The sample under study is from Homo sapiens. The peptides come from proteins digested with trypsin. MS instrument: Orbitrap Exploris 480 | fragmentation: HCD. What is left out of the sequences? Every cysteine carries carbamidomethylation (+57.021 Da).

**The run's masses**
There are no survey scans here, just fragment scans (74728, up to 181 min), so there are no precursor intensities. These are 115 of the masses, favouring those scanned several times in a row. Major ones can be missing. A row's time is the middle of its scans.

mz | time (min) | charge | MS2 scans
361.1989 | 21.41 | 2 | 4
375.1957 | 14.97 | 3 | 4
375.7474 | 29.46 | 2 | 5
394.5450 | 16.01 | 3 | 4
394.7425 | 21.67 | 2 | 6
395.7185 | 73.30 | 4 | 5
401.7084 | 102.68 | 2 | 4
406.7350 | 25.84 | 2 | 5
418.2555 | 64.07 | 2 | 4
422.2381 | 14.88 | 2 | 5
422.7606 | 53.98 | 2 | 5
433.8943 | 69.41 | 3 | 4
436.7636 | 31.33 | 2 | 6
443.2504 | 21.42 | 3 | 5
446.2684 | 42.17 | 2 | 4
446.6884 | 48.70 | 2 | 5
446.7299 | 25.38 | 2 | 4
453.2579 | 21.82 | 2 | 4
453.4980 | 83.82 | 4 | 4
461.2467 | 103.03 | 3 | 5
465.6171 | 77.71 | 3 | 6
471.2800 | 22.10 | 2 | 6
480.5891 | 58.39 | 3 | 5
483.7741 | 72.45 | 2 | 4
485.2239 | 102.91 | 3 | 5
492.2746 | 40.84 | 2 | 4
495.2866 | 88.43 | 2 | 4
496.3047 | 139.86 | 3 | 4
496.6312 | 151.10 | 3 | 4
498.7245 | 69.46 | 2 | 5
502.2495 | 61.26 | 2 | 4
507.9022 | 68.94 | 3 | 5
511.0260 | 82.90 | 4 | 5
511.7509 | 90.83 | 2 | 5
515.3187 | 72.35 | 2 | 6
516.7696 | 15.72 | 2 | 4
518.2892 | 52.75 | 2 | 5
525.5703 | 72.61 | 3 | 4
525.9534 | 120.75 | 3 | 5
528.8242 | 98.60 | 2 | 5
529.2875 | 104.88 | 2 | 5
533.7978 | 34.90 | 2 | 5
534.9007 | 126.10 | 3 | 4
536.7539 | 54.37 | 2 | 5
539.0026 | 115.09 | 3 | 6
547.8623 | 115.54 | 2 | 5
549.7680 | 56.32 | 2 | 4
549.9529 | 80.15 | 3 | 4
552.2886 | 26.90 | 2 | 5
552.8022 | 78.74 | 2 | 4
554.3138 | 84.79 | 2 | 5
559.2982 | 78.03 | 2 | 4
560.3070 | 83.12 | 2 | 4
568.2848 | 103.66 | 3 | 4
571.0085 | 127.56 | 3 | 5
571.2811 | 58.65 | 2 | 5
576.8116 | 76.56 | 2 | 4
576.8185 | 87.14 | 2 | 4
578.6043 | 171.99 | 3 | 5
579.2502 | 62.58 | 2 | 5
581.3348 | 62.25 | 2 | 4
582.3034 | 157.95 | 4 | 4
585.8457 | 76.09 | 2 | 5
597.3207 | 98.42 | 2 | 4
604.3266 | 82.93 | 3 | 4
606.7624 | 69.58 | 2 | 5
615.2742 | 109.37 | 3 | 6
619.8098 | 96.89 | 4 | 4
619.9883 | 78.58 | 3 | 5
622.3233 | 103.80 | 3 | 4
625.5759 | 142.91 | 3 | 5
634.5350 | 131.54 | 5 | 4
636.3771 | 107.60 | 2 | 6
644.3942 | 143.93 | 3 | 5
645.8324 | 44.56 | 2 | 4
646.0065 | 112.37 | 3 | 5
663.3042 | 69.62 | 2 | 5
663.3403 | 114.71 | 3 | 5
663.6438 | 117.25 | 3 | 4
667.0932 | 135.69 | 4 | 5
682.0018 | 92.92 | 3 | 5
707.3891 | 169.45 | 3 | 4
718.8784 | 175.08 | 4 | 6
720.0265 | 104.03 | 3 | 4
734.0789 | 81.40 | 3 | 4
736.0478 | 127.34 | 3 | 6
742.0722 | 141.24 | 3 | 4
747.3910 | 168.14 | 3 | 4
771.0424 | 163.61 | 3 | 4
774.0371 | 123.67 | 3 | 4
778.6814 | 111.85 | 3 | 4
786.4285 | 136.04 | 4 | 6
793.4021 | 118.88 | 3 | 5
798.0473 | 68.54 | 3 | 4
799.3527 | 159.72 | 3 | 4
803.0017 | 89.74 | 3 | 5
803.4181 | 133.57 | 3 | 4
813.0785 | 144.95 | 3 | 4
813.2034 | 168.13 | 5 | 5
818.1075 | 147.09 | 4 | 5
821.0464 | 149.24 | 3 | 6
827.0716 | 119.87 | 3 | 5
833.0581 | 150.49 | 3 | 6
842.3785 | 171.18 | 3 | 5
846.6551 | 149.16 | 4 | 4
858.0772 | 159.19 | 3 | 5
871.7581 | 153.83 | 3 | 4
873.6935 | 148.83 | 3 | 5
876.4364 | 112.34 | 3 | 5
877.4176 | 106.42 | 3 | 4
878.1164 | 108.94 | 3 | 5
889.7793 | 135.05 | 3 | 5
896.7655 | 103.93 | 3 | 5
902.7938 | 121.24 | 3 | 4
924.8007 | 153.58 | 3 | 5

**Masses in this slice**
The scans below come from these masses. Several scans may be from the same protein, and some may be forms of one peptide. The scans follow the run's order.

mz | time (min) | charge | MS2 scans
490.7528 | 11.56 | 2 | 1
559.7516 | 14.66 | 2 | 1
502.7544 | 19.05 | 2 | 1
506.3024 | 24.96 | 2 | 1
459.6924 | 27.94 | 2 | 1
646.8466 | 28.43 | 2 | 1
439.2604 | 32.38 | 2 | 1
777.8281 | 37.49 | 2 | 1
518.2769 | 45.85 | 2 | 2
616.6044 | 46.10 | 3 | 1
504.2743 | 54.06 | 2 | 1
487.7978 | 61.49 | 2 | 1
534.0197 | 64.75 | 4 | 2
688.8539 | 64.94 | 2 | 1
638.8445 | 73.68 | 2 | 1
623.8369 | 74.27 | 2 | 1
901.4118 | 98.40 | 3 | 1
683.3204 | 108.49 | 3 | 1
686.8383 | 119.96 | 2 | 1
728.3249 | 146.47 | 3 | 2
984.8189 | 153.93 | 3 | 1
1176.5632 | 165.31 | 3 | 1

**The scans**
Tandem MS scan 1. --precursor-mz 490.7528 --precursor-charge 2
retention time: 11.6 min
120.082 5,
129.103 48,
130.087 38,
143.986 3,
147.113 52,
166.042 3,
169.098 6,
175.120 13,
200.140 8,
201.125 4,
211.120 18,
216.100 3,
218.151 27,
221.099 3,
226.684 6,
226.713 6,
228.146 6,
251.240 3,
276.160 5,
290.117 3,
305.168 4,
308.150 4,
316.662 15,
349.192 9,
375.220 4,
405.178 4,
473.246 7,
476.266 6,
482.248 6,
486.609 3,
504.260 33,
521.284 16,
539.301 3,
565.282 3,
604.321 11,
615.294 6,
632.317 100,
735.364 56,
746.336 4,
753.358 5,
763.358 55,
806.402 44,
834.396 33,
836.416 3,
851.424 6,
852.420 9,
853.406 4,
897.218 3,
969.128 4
Assigned peaks:
  147.113 y_1 +K
  218.151 y_2 +A
  349.192 y_3 +M
  753.358 y_6 +FEQ
  228.146 b_2 +AR
  504.260 b_4 +FE
  632.317 b_5 +Q
  316.662 b_5++
  763.358 b_6 +M
  834.396 b_7 +A
  129.103 y_1-H2O
  130.087 y_1-NH3
  200.140 y_2-H2O
  201.125 y_2-NH3
  211.120 b_2-NH3
  615.294 b_5-NH3
  308.150 b_5-NH3++
  746.336 b_6-NH3
  476.266 a_4
  604.321 a_5
  735.364 a_6
  806.402 a_7
  405.178 int FEQ
  120.082 imm F
Putative peptide: ARFEQMAK, 99%

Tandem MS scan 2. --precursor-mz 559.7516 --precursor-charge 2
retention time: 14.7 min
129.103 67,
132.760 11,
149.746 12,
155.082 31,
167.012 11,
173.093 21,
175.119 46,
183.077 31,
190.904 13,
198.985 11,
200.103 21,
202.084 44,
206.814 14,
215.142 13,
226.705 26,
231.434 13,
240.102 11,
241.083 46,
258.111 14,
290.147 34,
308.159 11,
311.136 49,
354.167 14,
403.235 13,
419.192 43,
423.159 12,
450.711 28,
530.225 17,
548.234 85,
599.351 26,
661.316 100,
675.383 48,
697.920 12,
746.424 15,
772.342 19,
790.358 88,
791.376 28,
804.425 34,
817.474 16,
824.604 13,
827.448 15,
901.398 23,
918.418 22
Assigned peaks:
  175.119 y_1 +R
  290.147 y_2 +D
  419.192 y_3 +E
  548.234 y_4 +E
  661.316 y_5 +L
  790.358 y_6 +E
  918.418 y_7 +Q
  530.225 y_4-H2O
  772.342 y_6-H2O
  901.398 y_7-NH3
  450.711 y_7-H2O++
  183.077 b_2-H2O
  311.136 b_3-H2O
  173.093 a_2
  200.103 int AQ
  258.111 int QE
Putative peptide: EAQELEEDR, 99%

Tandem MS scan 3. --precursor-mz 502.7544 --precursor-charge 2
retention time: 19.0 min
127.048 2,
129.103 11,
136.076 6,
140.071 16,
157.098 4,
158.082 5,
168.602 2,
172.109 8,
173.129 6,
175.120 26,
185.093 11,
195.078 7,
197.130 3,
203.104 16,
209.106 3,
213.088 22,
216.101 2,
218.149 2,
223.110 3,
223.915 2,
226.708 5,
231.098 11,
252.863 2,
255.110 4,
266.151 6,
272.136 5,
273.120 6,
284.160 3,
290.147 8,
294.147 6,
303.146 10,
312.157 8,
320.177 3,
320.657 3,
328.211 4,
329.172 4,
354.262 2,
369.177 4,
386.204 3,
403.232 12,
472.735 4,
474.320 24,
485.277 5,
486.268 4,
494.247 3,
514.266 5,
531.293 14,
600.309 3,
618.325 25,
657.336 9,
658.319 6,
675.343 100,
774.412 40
Assigned peaks:
  175.120 y_1 +R
  290.147 y_2 +D
  403.232 y_3 +L
  531.293 y_4 +Q
  266.151 y_4++
  618.325 y_5 +S
  675.343 y_6 +G
  774.412 y_7 +V
  231.098 b_2 +ET
  272.136 y_2-H2O
  273.120 y_2-NH3
  386.204 y_3-NH3
  514.266 y_4-NH3
  600.309 y_5-H2O
  657.336 y_6-H2O
  658.319 y_6-NH3
  329.172 y_6-H2O++
  213.088 b_2-H2O
  312.157 b_3-H2O
  369.177 b_4-H2O
  203.104 a_2
  494.247 precursor-NH3++
  129.103 int VG-CO
  157.098 int VG
  216.101 int SQ
Putative peptide: ETVGSQLDR, 99%

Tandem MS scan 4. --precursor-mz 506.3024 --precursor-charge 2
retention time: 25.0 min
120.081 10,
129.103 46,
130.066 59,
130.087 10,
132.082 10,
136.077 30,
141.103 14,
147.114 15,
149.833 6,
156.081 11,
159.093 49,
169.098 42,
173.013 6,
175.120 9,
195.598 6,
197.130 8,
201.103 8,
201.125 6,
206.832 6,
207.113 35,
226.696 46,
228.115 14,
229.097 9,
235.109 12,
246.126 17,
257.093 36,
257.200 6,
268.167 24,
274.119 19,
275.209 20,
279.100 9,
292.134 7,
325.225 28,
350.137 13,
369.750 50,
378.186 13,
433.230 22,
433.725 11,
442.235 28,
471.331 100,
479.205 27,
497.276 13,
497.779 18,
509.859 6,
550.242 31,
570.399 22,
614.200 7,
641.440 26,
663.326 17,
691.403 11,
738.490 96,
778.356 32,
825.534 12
Assigned peaks:
  147.114 y_1 +K
  275.209 y_2 +K
  471.331 y_4 +PV
  570.399 y_5 +V
  641.440 y_6 +A
  738.490 y_7 +P
  369.750 y_7++
  825.534 y_8 +S
  274.119 b_2 +WS
  129.103 y_1-H2O
  130.087 y_1-NH3
  257.200 y_2-H2O
  246.126 a_2
  268.167 int PAV
  325.225 int PVK
  159.093 imm W
Putative peptide: WSPAVPVKK, 99%

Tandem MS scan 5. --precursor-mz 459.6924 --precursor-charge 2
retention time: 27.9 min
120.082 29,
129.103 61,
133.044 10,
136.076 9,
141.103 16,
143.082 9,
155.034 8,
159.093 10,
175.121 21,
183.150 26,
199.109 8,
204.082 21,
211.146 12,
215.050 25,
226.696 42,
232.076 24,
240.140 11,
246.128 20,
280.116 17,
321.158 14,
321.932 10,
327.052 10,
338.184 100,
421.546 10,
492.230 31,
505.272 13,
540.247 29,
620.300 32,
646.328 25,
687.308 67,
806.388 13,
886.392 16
Assigned peaks:
  175.121 y_1 +R
  338.184 y_2 +Y
  540.247 y_4 +SD
  687.308 y_5 +F
  232.076 b_2 +AC
  321.158 y_2-NH3
  204.082 a_2
  120.082 imm F
  133.044 imm C(cam)
  136.076 imm Y
Putative peptide: ACFSDYR, 99%

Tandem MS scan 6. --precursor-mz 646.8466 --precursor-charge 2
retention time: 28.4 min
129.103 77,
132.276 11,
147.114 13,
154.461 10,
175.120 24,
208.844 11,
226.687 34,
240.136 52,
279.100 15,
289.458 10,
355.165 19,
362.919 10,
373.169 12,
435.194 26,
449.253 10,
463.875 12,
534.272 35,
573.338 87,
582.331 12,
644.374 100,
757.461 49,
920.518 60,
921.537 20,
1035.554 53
Assigned peaks:
  175.120 y_1 +R
  573.338 y_5
  644.374 y_6 +A
  757.461 y_7 +L
  920.518 y_8 +Y
  1035.554 y_9 +D
  582.331 y_10++ +K
  373.169 b_3 +EKD
  240.136 b_2-H2O
  355.165 b_3-H2O
  279.100 int DY
Putative peptide: EKDYLAPTTVR, 99%

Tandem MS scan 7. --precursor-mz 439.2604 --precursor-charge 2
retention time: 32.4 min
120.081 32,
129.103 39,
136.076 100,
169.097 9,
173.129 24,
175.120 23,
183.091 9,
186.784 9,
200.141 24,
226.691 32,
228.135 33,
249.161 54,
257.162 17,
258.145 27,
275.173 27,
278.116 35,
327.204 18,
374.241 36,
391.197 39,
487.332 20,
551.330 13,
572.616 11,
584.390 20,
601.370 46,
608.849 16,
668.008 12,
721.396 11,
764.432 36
Assigned peaks:
  175.120 y_1 +R
  391.197 y_3 +ES
  764.432 y_6 +FIL
  374.241 b_3 +LFI
  487.332 b_4 +L
  120.081 imm F
Putative peptide: LFILESR, 85%

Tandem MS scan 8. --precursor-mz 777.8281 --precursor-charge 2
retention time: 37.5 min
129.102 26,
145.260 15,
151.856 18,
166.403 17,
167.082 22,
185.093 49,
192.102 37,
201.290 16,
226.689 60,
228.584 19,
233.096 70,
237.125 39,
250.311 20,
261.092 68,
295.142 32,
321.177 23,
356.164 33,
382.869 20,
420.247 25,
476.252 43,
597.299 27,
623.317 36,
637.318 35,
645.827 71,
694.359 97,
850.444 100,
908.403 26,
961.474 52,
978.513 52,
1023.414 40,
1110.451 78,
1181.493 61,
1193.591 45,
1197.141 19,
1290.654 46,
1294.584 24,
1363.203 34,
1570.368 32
Assigned peaks:
  321.177 y_3 +SSK
  420.247 y_4 +V
  1023.414 y_9
  1110.451 y_10 +S
  1181.493 y_11 +A
  1294.584 y_12 +L
  261.092 b_2 +EM
  129.102 y_1-H2O
  356.164 b_3-H2O
  233.096 a_2
Putative peptide: EMLASDDEEDVSSK, 90%
Apparently also in the isolation window: YTPSQQGVAFNSGAK, 2+, precursor 777.88. Ions: y_5 476.252, y_6 623.317, y_7 694.359, y_9 850.444, y_12 1193.591, y_13 1290.654

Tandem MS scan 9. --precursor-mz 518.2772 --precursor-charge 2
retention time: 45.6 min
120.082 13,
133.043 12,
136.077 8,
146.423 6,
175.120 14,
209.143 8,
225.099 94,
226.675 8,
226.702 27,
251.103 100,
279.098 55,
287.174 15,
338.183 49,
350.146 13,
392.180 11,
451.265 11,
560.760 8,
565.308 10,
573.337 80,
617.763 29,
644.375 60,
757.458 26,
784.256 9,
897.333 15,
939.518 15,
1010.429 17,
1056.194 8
Compared with scan 6, the neutral mass is about 257.14 Da lighter. Recurring here: that scan's y_1, y_5, y_6 and y_7.
Assigned peaks:
  175.120 y_1 +R
  573.337 y_5
  287.174 y_5++
  644.375 y_6 +A
  757.458 y_7 +L
  279.098 b_2 +DY
  392.180 b_3 +L
  251.103 a_2
  136.077 imm Y
Putative peptide: DYLAPTTVR, 98%

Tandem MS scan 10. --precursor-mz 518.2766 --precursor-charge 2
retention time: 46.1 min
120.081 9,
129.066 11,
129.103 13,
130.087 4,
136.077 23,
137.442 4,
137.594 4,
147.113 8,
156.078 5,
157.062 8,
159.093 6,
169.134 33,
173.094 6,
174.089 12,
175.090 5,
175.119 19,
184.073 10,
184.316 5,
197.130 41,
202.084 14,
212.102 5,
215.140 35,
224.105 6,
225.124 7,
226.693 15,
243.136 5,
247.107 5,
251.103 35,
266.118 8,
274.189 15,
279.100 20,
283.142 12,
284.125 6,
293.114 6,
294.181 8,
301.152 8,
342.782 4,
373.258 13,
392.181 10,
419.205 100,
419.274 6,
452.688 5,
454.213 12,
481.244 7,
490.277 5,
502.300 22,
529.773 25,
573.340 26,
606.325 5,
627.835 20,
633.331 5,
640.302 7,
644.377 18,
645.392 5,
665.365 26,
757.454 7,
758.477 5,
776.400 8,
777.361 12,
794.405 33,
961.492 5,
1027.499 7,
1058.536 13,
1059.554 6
The same precursor as scan 9 and at about the same time. The peaks in common include that scan's b_2, b_3, y_1, y_5, y_6 and y_7.
Assigned peaks:
  175.119 y_1 +R
  274.189 y_2 +V
  573.340 y_5 +PTT
  644.377 y_6 +A
  757.454 y_7 +L
  279.100 b_2 +DY
  392.181 b_3 +L
  251.103 a_2
  136.077 imm Y
Putative peptide: DYLAPTTVR, 98%

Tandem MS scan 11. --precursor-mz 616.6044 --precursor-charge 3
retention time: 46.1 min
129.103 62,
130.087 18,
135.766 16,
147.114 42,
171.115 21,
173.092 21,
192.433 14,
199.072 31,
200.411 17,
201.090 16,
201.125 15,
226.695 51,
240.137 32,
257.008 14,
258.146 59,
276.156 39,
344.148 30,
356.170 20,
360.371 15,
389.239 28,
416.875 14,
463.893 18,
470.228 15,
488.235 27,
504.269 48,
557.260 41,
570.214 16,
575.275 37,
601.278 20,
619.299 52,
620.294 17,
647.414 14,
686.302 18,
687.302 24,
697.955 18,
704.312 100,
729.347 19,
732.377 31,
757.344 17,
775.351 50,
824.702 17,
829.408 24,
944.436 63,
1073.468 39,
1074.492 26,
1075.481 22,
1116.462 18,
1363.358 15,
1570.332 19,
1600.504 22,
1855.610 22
Assigned peaks:
  147.114 y_1 +K
  276.156 y_2 +E
  389.239 y_3 +L
  504.269 y_4 +D
  619.299 y_5 +D
  732.377 y_6 +L
  829.408 y_7 +N[Ammonia-loss]
  944.436 y_8 +D
  1073.468 y_9 +E
  258.146 b_2 +KE
  488.235 b_4 +TE
  575.275 b_5 +S
  704.312 b_6 +E
  775.351 b_7 +A
  129.103 y_1-H2O
  130.087 y_1-NH3
  601.278 y_5-H2O
  240.137 b_2-H2O
  470.228 b_4-H2O
  557.260 b_5-H2O
  686.302 b_6-H2O
  344.148 b_6-NH3++
  757.344 b_7-H2O
Putative peptide: KETESEAEDN[Ammonia-loss]LDDLEK, 75%

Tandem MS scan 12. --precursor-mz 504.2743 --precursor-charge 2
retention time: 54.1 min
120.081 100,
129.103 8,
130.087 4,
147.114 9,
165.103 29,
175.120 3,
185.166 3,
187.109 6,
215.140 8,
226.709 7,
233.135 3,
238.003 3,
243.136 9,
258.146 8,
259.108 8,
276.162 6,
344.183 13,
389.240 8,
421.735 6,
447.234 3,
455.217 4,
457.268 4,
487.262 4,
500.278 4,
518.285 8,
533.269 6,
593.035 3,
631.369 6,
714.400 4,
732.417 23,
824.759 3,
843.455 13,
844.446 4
Assigned peaks:
  147.114 y_1 +K
  389.240 y_3 +LE
  518.285 y_4 +E
  631.369 y_5 +L
  732.417 y_6 +T
  129.103 y_1-H2O
  130.087 y_1-NH3
  258.146 y_2-H2O
  500.278 y_4-H2O
  714.400 y_6-H2O
  843.455 y_7-NH3
  421.735 y_7-H2O++
  259.108 b_2-NH3
  215.140 int TL
  243.136 int LE
  344.183 int TLE
  457.268 int TLEL
  120.081 imm F
Putative peptide: FQTLELEK, 99%

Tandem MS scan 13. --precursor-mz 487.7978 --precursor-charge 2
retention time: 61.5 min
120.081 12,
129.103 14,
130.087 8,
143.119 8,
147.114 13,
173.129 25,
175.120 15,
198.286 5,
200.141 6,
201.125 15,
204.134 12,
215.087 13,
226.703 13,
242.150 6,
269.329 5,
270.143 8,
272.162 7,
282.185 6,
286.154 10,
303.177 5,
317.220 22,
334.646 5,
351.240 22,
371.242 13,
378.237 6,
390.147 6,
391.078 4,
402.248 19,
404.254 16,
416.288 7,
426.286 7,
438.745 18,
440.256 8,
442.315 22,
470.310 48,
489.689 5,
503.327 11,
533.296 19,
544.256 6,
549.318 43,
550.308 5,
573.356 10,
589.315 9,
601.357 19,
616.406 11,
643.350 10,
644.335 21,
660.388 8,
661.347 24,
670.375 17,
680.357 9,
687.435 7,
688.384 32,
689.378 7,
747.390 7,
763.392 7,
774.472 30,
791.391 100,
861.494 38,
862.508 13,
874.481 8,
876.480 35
Assigned peaks:
  147.114 y_1 +K
  204.134 y_2 +G
  317.220 y_3 +L
  416.288 y_4 +V
  503.327 y_5 +S
  616.406 y_6 +L
  687.435 y_7 +A
  774.472 y_8 +S
  861.494 y_9 +S
  201.125 b_2 +IS
  129.103 y_1-H2O
  130.087 y_1-NH3
  270.143 b_3-H2O
  173.129 a_2
  272.162 int SAL
Putative peptide: ISSALSVLGK, 99%

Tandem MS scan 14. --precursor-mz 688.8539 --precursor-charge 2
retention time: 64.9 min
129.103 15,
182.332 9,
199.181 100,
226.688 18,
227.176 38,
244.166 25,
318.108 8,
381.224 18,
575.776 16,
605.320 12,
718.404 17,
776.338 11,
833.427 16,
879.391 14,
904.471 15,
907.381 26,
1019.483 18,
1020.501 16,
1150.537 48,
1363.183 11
Assigned peaks:
  244.166 y_2 +PK
  381.224 y_3 +H
  605.320 y_5 +SH
  718.404 y_6 +L
  833.427 y_7 +D
  904.471 y_8 +A
  1019.483 y_9 +D
  1150.537 y_10 +M
  575.776 y_10++
  227.176 b_2 +II
  129.103 y_1-H2O
  199.181 a_2
Putative peptide: IIMDADLSHHPK, 99%

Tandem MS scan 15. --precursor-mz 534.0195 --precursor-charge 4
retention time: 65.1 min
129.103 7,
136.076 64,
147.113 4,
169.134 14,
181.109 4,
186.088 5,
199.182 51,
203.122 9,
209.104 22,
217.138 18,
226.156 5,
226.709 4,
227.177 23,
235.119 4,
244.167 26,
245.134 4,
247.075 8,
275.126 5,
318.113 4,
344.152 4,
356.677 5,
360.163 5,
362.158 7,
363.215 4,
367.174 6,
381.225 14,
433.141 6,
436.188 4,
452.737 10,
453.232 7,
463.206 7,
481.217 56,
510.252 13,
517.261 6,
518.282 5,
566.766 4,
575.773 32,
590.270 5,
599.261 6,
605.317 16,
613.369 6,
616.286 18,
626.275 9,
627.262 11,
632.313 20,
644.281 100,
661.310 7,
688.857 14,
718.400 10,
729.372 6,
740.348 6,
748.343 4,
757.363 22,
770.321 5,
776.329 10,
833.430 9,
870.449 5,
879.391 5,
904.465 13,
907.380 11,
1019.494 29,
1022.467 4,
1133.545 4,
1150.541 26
Compared with scan 14, this peptide measures about 756.36 Da heavier. Shared peaks include that scan's y_3, y_5, y_6, y_7, y_8, y_9, y_10 and y_10++.
Assigned peaks:
  147.113 y_1 +K
  244.167 y_2 +P
  381.225 y_3 +H
  518.282 y_4 +H
  605.317 y_5 +S
  718.400 y_6 +L
  833.430 y_7 +D
  904.465 y_8 +A
  452.737 y_8++
  1019.494 y_9 +D
  510.252 y_9++
  1150.541 y_10 +M
  575.773 y_10++
  632.313 y_11++ +I
  688.857 y_12++ +I
  209.104 b_2 +HA
  367.174 b_4 +TG
  481.217 b_5 +N
  644.281 b_6 +Y
  757.363 b_7 +I
  870.449 b_8 +I
  129.103 y_1-H2O
  226.156 y_2-H2O
  363.215 y_3-H2O
  566.766 y_10-H2O++
  463.206 b_5-H2O
  626.275 b_6-H2O
  181.109 a_2
  616.286 a_6
  729.372 a_7
  199.182 int II-CO
  217.138 int IM-CO
  227.177 int II
  235.119 int HP
  245.134 int IM
  247.075 int MD
  275.126 int HH
  318.113 int MDA
  360.163 int IMD
  362.158 int SHH
  433.141 int MDAD
  136.076 imm Y
Putative peptide: HATGNYIIIMDADLSHHPK, 99%

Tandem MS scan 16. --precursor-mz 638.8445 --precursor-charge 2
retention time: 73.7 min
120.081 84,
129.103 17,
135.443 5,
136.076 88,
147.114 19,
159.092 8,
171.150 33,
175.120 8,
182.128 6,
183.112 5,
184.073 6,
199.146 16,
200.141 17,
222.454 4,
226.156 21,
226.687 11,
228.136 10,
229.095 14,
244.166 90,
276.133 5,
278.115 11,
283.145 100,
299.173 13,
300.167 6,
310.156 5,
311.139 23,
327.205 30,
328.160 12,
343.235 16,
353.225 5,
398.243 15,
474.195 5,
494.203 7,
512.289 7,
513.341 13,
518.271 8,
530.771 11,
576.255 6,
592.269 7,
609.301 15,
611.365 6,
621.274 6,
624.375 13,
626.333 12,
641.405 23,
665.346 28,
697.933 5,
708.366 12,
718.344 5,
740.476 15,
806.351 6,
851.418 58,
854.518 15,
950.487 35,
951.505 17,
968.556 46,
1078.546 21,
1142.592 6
Assigned peaks:
  175.120 y_1 +R
  518.271 y_4 +QNT
  665.346 y_5 +F
  851.418 y_6 +W
  950.487 y_7 +V
  1078.546 y_8 +Q
  199.146 b_2 +VV
  327.205 b_3 +Q
  530.771 y_8-H2O++
  171.150 a_2
  576.255 int WFQN
  120.081 imm F
  159.092 imm W
Putative peptide: VVQVWFQNTR, 99%

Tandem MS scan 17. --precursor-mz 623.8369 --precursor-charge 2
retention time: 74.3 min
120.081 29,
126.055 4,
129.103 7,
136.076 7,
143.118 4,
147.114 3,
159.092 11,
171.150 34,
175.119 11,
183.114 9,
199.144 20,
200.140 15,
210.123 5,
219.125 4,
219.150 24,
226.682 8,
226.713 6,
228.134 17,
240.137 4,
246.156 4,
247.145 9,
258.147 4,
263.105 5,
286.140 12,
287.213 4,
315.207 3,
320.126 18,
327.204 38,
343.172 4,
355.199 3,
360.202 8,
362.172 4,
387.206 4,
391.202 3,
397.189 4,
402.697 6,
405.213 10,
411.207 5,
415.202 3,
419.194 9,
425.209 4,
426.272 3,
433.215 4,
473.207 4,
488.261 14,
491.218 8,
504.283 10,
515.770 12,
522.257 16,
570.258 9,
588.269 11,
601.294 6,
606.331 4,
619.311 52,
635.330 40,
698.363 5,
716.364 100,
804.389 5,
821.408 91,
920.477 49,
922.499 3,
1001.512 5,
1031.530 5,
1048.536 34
Assigned peaks:
  175.119 y_1 +R
  246.156 y_2 +A
  360.202 y_3 +N
  488.261 y_4 +Q
  635.330 y_5 +F
  821.408 y_6 +W
  411.207 y_6++
  920.477 y_7 +V
  1048.536 y_8 +Q
  199.144 b_2 +VV
  327.204 b_3 +Q
  426.272 b_4 +V
  343.172 y_3-NH3
  402.697 y_6-NH3++
  171.150 a_2
  200.140 int VQ-CO
  228.134 int VQ
  120.081 imm F
  159.092 imm W
Putative peptide: VVQVWFQNAR, 99%

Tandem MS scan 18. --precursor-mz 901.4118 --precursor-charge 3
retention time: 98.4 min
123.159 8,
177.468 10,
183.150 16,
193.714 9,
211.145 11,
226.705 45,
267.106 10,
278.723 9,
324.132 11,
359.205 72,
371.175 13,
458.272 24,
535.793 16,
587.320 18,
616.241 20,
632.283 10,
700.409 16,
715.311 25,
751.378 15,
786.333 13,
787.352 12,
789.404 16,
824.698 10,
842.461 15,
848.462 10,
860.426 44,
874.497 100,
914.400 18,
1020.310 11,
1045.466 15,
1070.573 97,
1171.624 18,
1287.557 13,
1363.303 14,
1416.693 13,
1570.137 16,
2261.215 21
Assigned peaks:
  359.205 y_3 +PSR
  458.272 y_4 +V
  587.320 y_5 +E
  700.409 y_6 +L
  860.426 y_7 +C
  1070.573 y_9 +PI
  535.793 y_9++
  1171.624 y_10 +T
  324.132 b_3 +AHD
  616.241 b_5 +YE
  715.311 b_6 +V
  786.333 b_7 +A
  914.400 b_8 +Q
  1045.466 b_9 +M
  1287.557 b_12 +GNA
  183.150 int PI-CO
  211.145 int PI
  371.175 int PIC
Putative peptide: AHDYEVAQMGNADETPICLEVPSR, 99%

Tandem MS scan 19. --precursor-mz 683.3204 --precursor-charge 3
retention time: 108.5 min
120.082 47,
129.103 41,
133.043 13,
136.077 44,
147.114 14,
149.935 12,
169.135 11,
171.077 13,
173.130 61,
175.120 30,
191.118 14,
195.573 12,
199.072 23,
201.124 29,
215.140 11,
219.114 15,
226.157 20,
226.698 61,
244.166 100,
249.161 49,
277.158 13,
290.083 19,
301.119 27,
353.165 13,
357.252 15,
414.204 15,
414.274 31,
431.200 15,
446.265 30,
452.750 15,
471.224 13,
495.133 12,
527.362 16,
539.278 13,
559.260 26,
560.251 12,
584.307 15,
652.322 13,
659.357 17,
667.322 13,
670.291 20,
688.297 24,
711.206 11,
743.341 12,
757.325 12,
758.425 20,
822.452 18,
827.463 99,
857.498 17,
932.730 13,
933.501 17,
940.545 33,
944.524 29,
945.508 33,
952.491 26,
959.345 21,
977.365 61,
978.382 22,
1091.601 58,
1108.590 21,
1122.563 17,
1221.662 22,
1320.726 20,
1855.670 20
Assigned peaks:
  147.114 y_1 +K
  244.166 y_2 +P
  357.252 y_3 +L
  414.274 y_4 +G
  527.362 y_5 +I
  827.463 y_8 +GNE
  940.545 y_9 +L
  431.200 b_4
  559.260 b_5 +Q
  688.297 b_6 +E
  977.365 b_8 +CE
  129.103 y_1-H2O
  226.157 y_2-H2O
  670.291 b_6-H2O
  959.345 b_8-H2O
  133.043 imm C(cam)
Putative peptide: TPTMQECEMLGNEIGLPK, 99%

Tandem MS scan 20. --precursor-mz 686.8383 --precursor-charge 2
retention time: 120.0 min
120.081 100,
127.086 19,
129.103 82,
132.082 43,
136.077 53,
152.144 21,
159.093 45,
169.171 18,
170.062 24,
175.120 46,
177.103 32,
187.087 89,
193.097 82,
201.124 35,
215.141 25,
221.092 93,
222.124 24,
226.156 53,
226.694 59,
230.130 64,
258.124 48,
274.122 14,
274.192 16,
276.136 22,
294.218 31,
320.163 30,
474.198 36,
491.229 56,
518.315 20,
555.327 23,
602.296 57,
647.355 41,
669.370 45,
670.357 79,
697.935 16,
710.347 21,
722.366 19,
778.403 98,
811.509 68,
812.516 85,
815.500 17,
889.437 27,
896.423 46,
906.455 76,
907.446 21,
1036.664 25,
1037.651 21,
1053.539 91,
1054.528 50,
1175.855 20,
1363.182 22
Assigned peaks:
  175.120 y_1 +R
  274.192 y_2 +V
  518.315 y_4 +MI
  647.355 y_5 +E
  778.403 y_6 +M
  906.455 y_7 +Q
  1053.539 y_8 +F
  221.092 b_2 +GY
  320.163 b_3 +V
  889.437 y_7-NH3
  193.097 a_2
  120.081 imm F
  136.077 imm Y
Putative peptide: GYVFQMEMIVR, 99%

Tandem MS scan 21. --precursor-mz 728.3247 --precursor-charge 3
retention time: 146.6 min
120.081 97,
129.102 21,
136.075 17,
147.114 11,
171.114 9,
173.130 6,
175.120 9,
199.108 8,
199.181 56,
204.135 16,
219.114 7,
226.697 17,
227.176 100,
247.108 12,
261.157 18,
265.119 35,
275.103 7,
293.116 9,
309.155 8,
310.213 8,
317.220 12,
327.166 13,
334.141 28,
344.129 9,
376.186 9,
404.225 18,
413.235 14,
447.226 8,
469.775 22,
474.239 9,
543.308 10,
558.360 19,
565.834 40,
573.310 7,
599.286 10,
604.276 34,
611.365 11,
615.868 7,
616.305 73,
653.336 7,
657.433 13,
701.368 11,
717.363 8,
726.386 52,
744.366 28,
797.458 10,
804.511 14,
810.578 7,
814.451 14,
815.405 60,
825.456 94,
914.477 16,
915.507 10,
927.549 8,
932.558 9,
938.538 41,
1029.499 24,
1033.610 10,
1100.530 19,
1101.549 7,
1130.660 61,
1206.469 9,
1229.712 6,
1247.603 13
Assigned peaks:
  147.114 y_1 +K
  261.157 y_2 +N
  376.186 y_3 +D
  604.276 y_5 +PM
  717.363 y_6 +L
  599.286 y_10++
  293.116 b_2 +EY
  129.102 y_1-H2O
  1029.499 y_9-NH3
  275.103 b_2-H2O
  1206.469 b_11-H2O
  265.119 a_2
  334.141 int FGE
  344.129 int PMD
  120.081 imm F
  136.075 imm Y
Putative peptide: EYFGGFGEVESIELPMDNK + a sodium ion in place of a proton (+21.982 Da) (site open), 40%

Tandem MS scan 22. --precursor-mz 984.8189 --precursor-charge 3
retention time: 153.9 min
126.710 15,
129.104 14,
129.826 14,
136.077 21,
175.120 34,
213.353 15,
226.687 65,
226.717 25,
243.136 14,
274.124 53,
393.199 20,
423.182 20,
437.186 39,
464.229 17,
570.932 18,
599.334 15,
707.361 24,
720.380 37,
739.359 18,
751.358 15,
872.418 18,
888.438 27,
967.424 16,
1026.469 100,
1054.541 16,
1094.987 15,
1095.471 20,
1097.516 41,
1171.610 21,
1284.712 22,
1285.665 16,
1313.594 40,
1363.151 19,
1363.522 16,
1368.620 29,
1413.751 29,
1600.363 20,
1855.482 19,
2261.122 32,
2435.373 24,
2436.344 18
Assigned peaks:
  175.120 y_1 +R
  393.199 y_3 +SM
  464.229 y_4 +A
  739.359 y_6 +QF
  1026.469 y_9 +GTE
  1097.516 y_10 +A
  1313.594 y_12 +DT
  599.334 b_5
  888.438 b_8 +DSS
  1171.610 b_11 +PSV
  707.361 b_13++ +LE
  437.186 int FASM
Putative peptide: KEIEVDSSPSVLEILDTAGTEQFASMR, 90%

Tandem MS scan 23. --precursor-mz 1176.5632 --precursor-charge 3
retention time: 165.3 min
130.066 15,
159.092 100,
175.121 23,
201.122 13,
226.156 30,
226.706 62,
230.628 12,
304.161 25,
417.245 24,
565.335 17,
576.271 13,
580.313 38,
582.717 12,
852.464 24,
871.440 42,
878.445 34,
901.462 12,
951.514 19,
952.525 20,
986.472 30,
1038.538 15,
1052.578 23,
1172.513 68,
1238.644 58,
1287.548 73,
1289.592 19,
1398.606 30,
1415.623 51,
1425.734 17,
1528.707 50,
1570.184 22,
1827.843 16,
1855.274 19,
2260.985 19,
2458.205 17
Assigned peaks:
  175.121 y_1 +R
  304.161 y_2 +E
  417.245 y_3 +I
  580.313 y_4 +Y
  871.440 y_6 +YQ
  986.472 y_7 +D
  1172.513 y_9 +GE
  1287.548 y_10 +D
  1415.623 y_11 +Q
  1528.707 y_12 +L
  1827.843 y_15 +GEI
  201.122 b_2 +VT
  951.514 b_9
  1052.578 b_10 +T
  1238.644 b_11 +W
  1398.606 y_11-NH3
  226.156 int PK
  565.335 int PKPEI
  159.092 imm W
  952.525 b_9 isotope
Putative peptide: VTGEPKPEITWWFEGEILQDGEDYQYIER, 99%

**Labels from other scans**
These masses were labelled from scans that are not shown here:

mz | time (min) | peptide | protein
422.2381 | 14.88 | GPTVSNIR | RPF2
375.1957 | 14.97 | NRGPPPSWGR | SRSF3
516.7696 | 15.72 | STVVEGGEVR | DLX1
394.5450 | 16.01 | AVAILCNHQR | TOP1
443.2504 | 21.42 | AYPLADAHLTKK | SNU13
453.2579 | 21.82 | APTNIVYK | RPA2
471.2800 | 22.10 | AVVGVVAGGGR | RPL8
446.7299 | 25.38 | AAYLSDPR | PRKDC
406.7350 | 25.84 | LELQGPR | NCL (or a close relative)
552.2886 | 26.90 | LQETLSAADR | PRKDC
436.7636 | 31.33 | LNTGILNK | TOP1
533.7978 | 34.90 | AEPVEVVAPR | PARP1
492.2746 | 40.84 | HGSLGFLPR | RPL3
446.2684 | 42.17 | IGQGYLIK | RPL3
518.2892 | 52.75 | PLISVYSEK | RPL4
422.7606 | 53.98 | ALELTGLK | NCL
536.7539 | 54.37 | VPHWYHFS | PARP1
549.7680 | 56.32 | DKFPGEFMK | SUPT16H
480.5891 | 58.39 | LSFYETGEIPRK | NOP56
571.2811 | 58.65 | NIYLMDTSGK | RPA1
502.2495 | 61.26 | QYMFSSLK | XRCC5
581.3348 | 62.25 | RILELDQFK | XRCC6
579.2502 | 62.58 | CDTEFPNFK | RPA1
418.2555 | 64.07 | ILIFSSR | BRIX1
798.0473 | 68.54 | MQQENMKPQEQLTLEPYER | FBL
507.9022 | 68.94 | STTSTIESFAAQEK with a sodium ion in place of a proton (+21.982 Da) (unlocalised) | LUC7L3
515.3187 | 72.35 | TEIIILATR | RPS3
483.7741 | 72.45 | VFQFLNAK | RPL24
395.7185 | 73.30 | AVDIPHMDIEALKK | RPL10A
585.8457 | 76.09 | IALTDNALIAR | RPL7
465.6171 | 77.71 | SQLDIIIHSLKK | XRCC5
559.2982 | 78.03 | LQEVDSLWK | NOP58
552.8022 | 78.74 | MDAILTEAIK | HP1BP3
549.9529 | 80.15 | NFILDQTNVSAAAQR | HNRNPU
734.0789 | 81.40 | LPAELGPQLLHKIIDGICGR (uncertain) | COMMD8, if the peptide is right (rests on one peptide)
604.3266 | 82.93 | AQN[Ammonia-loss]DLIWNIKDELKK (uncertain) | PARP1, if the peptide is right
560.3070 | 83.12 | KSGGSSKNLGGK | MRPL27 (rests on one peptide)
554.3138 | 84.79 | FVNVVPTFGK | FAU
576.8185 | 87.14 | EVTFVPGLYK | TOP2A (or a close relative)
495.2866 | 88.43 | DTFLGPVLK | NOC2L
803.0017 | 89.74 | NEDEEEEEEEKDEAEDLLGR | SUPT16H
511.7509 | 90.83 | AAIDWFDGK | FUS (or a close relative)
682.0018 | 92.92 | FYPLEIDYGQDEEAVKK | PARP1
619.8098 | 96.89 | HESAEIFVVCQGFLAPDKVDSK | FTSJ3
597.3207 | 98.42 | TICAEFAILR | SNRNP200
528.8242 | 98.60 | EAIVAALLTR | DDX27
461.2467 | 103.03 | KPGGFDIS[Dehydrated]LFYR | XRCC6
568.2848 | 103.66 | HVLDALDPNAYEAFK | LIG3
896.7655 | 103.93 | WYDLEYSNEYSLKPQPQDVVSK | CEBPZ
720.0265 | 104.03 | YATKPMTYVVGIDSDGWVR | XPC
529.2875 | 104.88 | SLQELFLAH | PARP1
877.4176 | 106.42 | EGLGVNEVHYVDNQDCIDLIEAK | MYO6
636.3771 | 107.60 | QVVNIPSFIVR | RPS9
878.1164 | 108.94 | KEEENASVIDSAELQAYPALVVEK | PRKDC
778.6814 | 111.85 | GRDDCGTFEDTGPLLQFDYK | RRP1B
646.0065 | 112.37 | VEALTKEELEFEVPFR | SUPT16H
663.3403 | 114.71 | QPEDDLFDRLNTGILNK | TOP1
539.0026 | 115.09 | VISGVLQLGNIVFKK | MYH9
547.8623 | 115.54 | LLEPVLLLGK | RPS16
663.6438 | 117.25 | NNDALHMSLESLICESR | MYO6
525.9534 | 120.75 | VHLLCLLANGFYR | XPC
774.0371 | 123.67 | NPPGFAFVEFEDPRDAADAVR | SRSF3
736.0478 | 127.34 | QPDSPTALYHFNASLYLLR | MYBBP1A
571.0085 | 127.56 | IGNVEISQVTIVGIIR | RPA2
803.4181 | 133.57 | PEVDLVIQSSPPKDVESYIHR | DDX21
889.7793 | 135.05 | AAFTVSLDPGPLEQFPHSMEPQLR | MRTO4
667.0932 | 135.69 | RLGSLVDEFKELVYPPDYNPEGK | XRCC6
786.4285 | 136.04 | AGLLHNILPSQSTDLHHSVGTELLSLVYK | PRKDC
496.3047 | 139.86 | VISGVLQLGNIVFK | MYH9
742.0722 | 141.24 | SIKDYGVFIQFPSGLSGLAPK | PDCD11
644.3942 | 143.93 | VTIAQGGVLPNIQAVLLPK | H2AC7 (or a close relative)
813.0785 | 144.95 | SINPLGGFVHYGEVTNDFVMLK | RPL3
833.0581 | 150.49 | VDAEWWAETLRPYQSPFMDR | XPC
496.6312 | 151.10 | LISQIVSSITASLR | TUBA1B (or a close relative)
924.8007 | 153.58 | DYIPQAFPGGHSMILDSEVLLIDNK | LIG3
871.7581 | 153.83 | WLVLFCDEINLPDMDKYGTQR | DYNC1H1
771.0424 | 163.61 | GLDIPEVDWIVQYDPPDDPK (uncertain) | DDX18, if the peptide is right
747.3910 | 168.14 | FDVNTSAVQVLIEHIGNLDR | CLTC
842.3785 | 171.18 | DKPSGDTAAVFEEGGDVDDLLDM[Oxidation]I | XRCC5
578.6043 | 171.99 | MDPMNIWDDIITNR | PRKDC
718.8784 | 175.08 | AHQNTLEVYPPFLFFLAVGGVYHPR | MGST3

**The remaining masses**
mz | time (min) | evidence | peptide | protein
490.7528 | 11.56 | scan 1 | ARFEQMAK | NEXN
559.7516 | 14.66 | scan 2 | EAQELEEDR | HOXD8
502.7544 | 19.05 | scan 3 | ETVGSQLDR | ZFHX4
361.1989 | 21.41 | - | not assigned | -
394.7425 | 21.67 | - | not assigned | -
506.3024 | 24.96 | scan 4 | WSPAVPVKK | SRRM1
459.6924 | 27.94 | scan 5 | ACFSDYR | ZFHX4
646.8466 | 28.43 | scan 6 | EKDYLAPTTVR | ZFHX4
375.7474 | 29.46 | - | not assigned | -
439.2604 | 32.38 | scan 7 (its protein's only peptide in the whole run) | LFILESR | PCDHA5 (rests on one peptide)
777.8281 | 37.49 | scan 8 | EMLASDDEEDVSSK | NEXN
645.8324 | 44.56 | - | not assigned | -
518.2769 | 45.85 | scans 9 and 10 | DYLAPTTVR | ZFHX4
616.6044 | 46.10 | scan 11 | KETESEAEDN[Ammonia-loss]LDDLEK (uncertain) | SRRM1, if the peptide is right
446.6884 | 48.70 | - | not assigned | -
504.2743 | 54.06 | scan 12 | FQTLELEK | HOXD8
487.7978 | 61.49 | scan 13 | ISSALSVLGK | ZFHX4
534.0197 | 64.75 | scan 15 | HATGNYIIIMDADLSHHPK | DPM1
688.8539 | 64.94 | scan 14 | IIMDADLSHHPK | DPM1
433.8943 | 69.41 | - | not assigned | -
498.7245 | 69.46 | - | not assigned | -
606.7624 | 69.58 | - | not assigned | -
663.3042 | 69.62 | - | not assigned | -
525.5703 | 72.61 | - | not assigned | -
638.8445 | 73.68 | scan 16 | VVQVWFQNTR | ZFHX4 (or a close relative)
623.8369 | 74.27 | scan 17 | VVQVWFQNAR | ZFHX4 (or a close relative)
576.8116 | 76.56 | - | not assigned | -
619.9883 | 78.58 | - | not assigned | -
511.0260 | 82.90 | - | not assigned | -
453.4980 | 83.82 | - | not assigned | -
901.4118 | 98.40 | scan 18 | AHDYEVAQMGNADETPICLEVPSR | POGK
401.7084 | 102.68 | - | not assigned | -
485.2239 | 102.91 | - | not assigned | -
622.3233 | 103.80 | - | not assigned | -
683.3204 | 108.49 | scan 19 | TPTMQECEMLGNEIGLPK | ZFHX4
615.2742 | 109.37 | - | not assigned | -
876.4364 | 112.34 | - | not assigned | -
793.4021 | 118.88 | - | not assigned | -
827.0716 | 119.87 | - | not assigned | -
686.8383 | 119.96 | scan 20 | GYVFQMEMIVR | DPM1
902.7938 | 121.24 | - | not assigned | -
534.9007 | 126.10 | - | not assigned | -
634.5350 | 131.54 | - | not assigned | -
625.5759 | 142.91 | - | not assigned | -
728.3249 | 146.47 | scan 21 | EYFGGFGEVESIELPMDNK and a sodium ion in place of a proton (+21.982 Da), position not fixed by the fragments (only a guess) | HNRNPD, if the peptide is right
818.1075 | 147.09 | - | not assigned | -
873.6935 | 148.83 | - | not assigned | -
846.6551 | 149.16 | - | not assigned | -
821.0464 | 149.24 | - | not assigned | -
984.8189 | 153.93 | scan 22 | KEIEVDSSPSVLEILDTAGTEQFASMR | RAP2C (or a close relative)
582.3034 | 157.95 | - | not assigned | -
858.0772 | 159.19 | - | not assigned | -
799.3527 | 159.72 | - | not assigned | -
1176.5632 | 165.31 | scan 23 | VTGEPKPEITWWFEGEILQDGEDYQYIER | NEXN
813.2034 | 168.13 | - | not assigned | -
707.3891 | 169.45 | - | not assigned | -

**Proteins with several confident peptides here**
- Scans 1, 8 and 23: 3 peptides of Nexilin (NEXN, Q0ZGT2). These scans cover residues 76-89, 515-522 and 605-633 of its 675 residues.
- Scans 2 and 12: 2 peptides of Homeobox protein Hox-D8 (HOXD8, P13378). These scans cover residues 207-214 and 276-284 of its 290 residues.
- Scans 3, 5, 6, 9, 10, 13, 16, 17 and 19: 8 peptides of Zinc finger homeobox protein 4 (ZFHX4, Q86UP3). These scans cover residues 2603-2612, 2901-2925, 2927-2936, 2992-3011 and 3173-3182 of its 3567 residues. 2 of the peptides could also come from a close relative.
- Scans 14, 15 and 20: 3 peptides of Dolichol-phosphate mannosyltransferase subunit 1 (DPM1, O60762). These scans cover residues 108-126 and 206-216 of its 260 residues.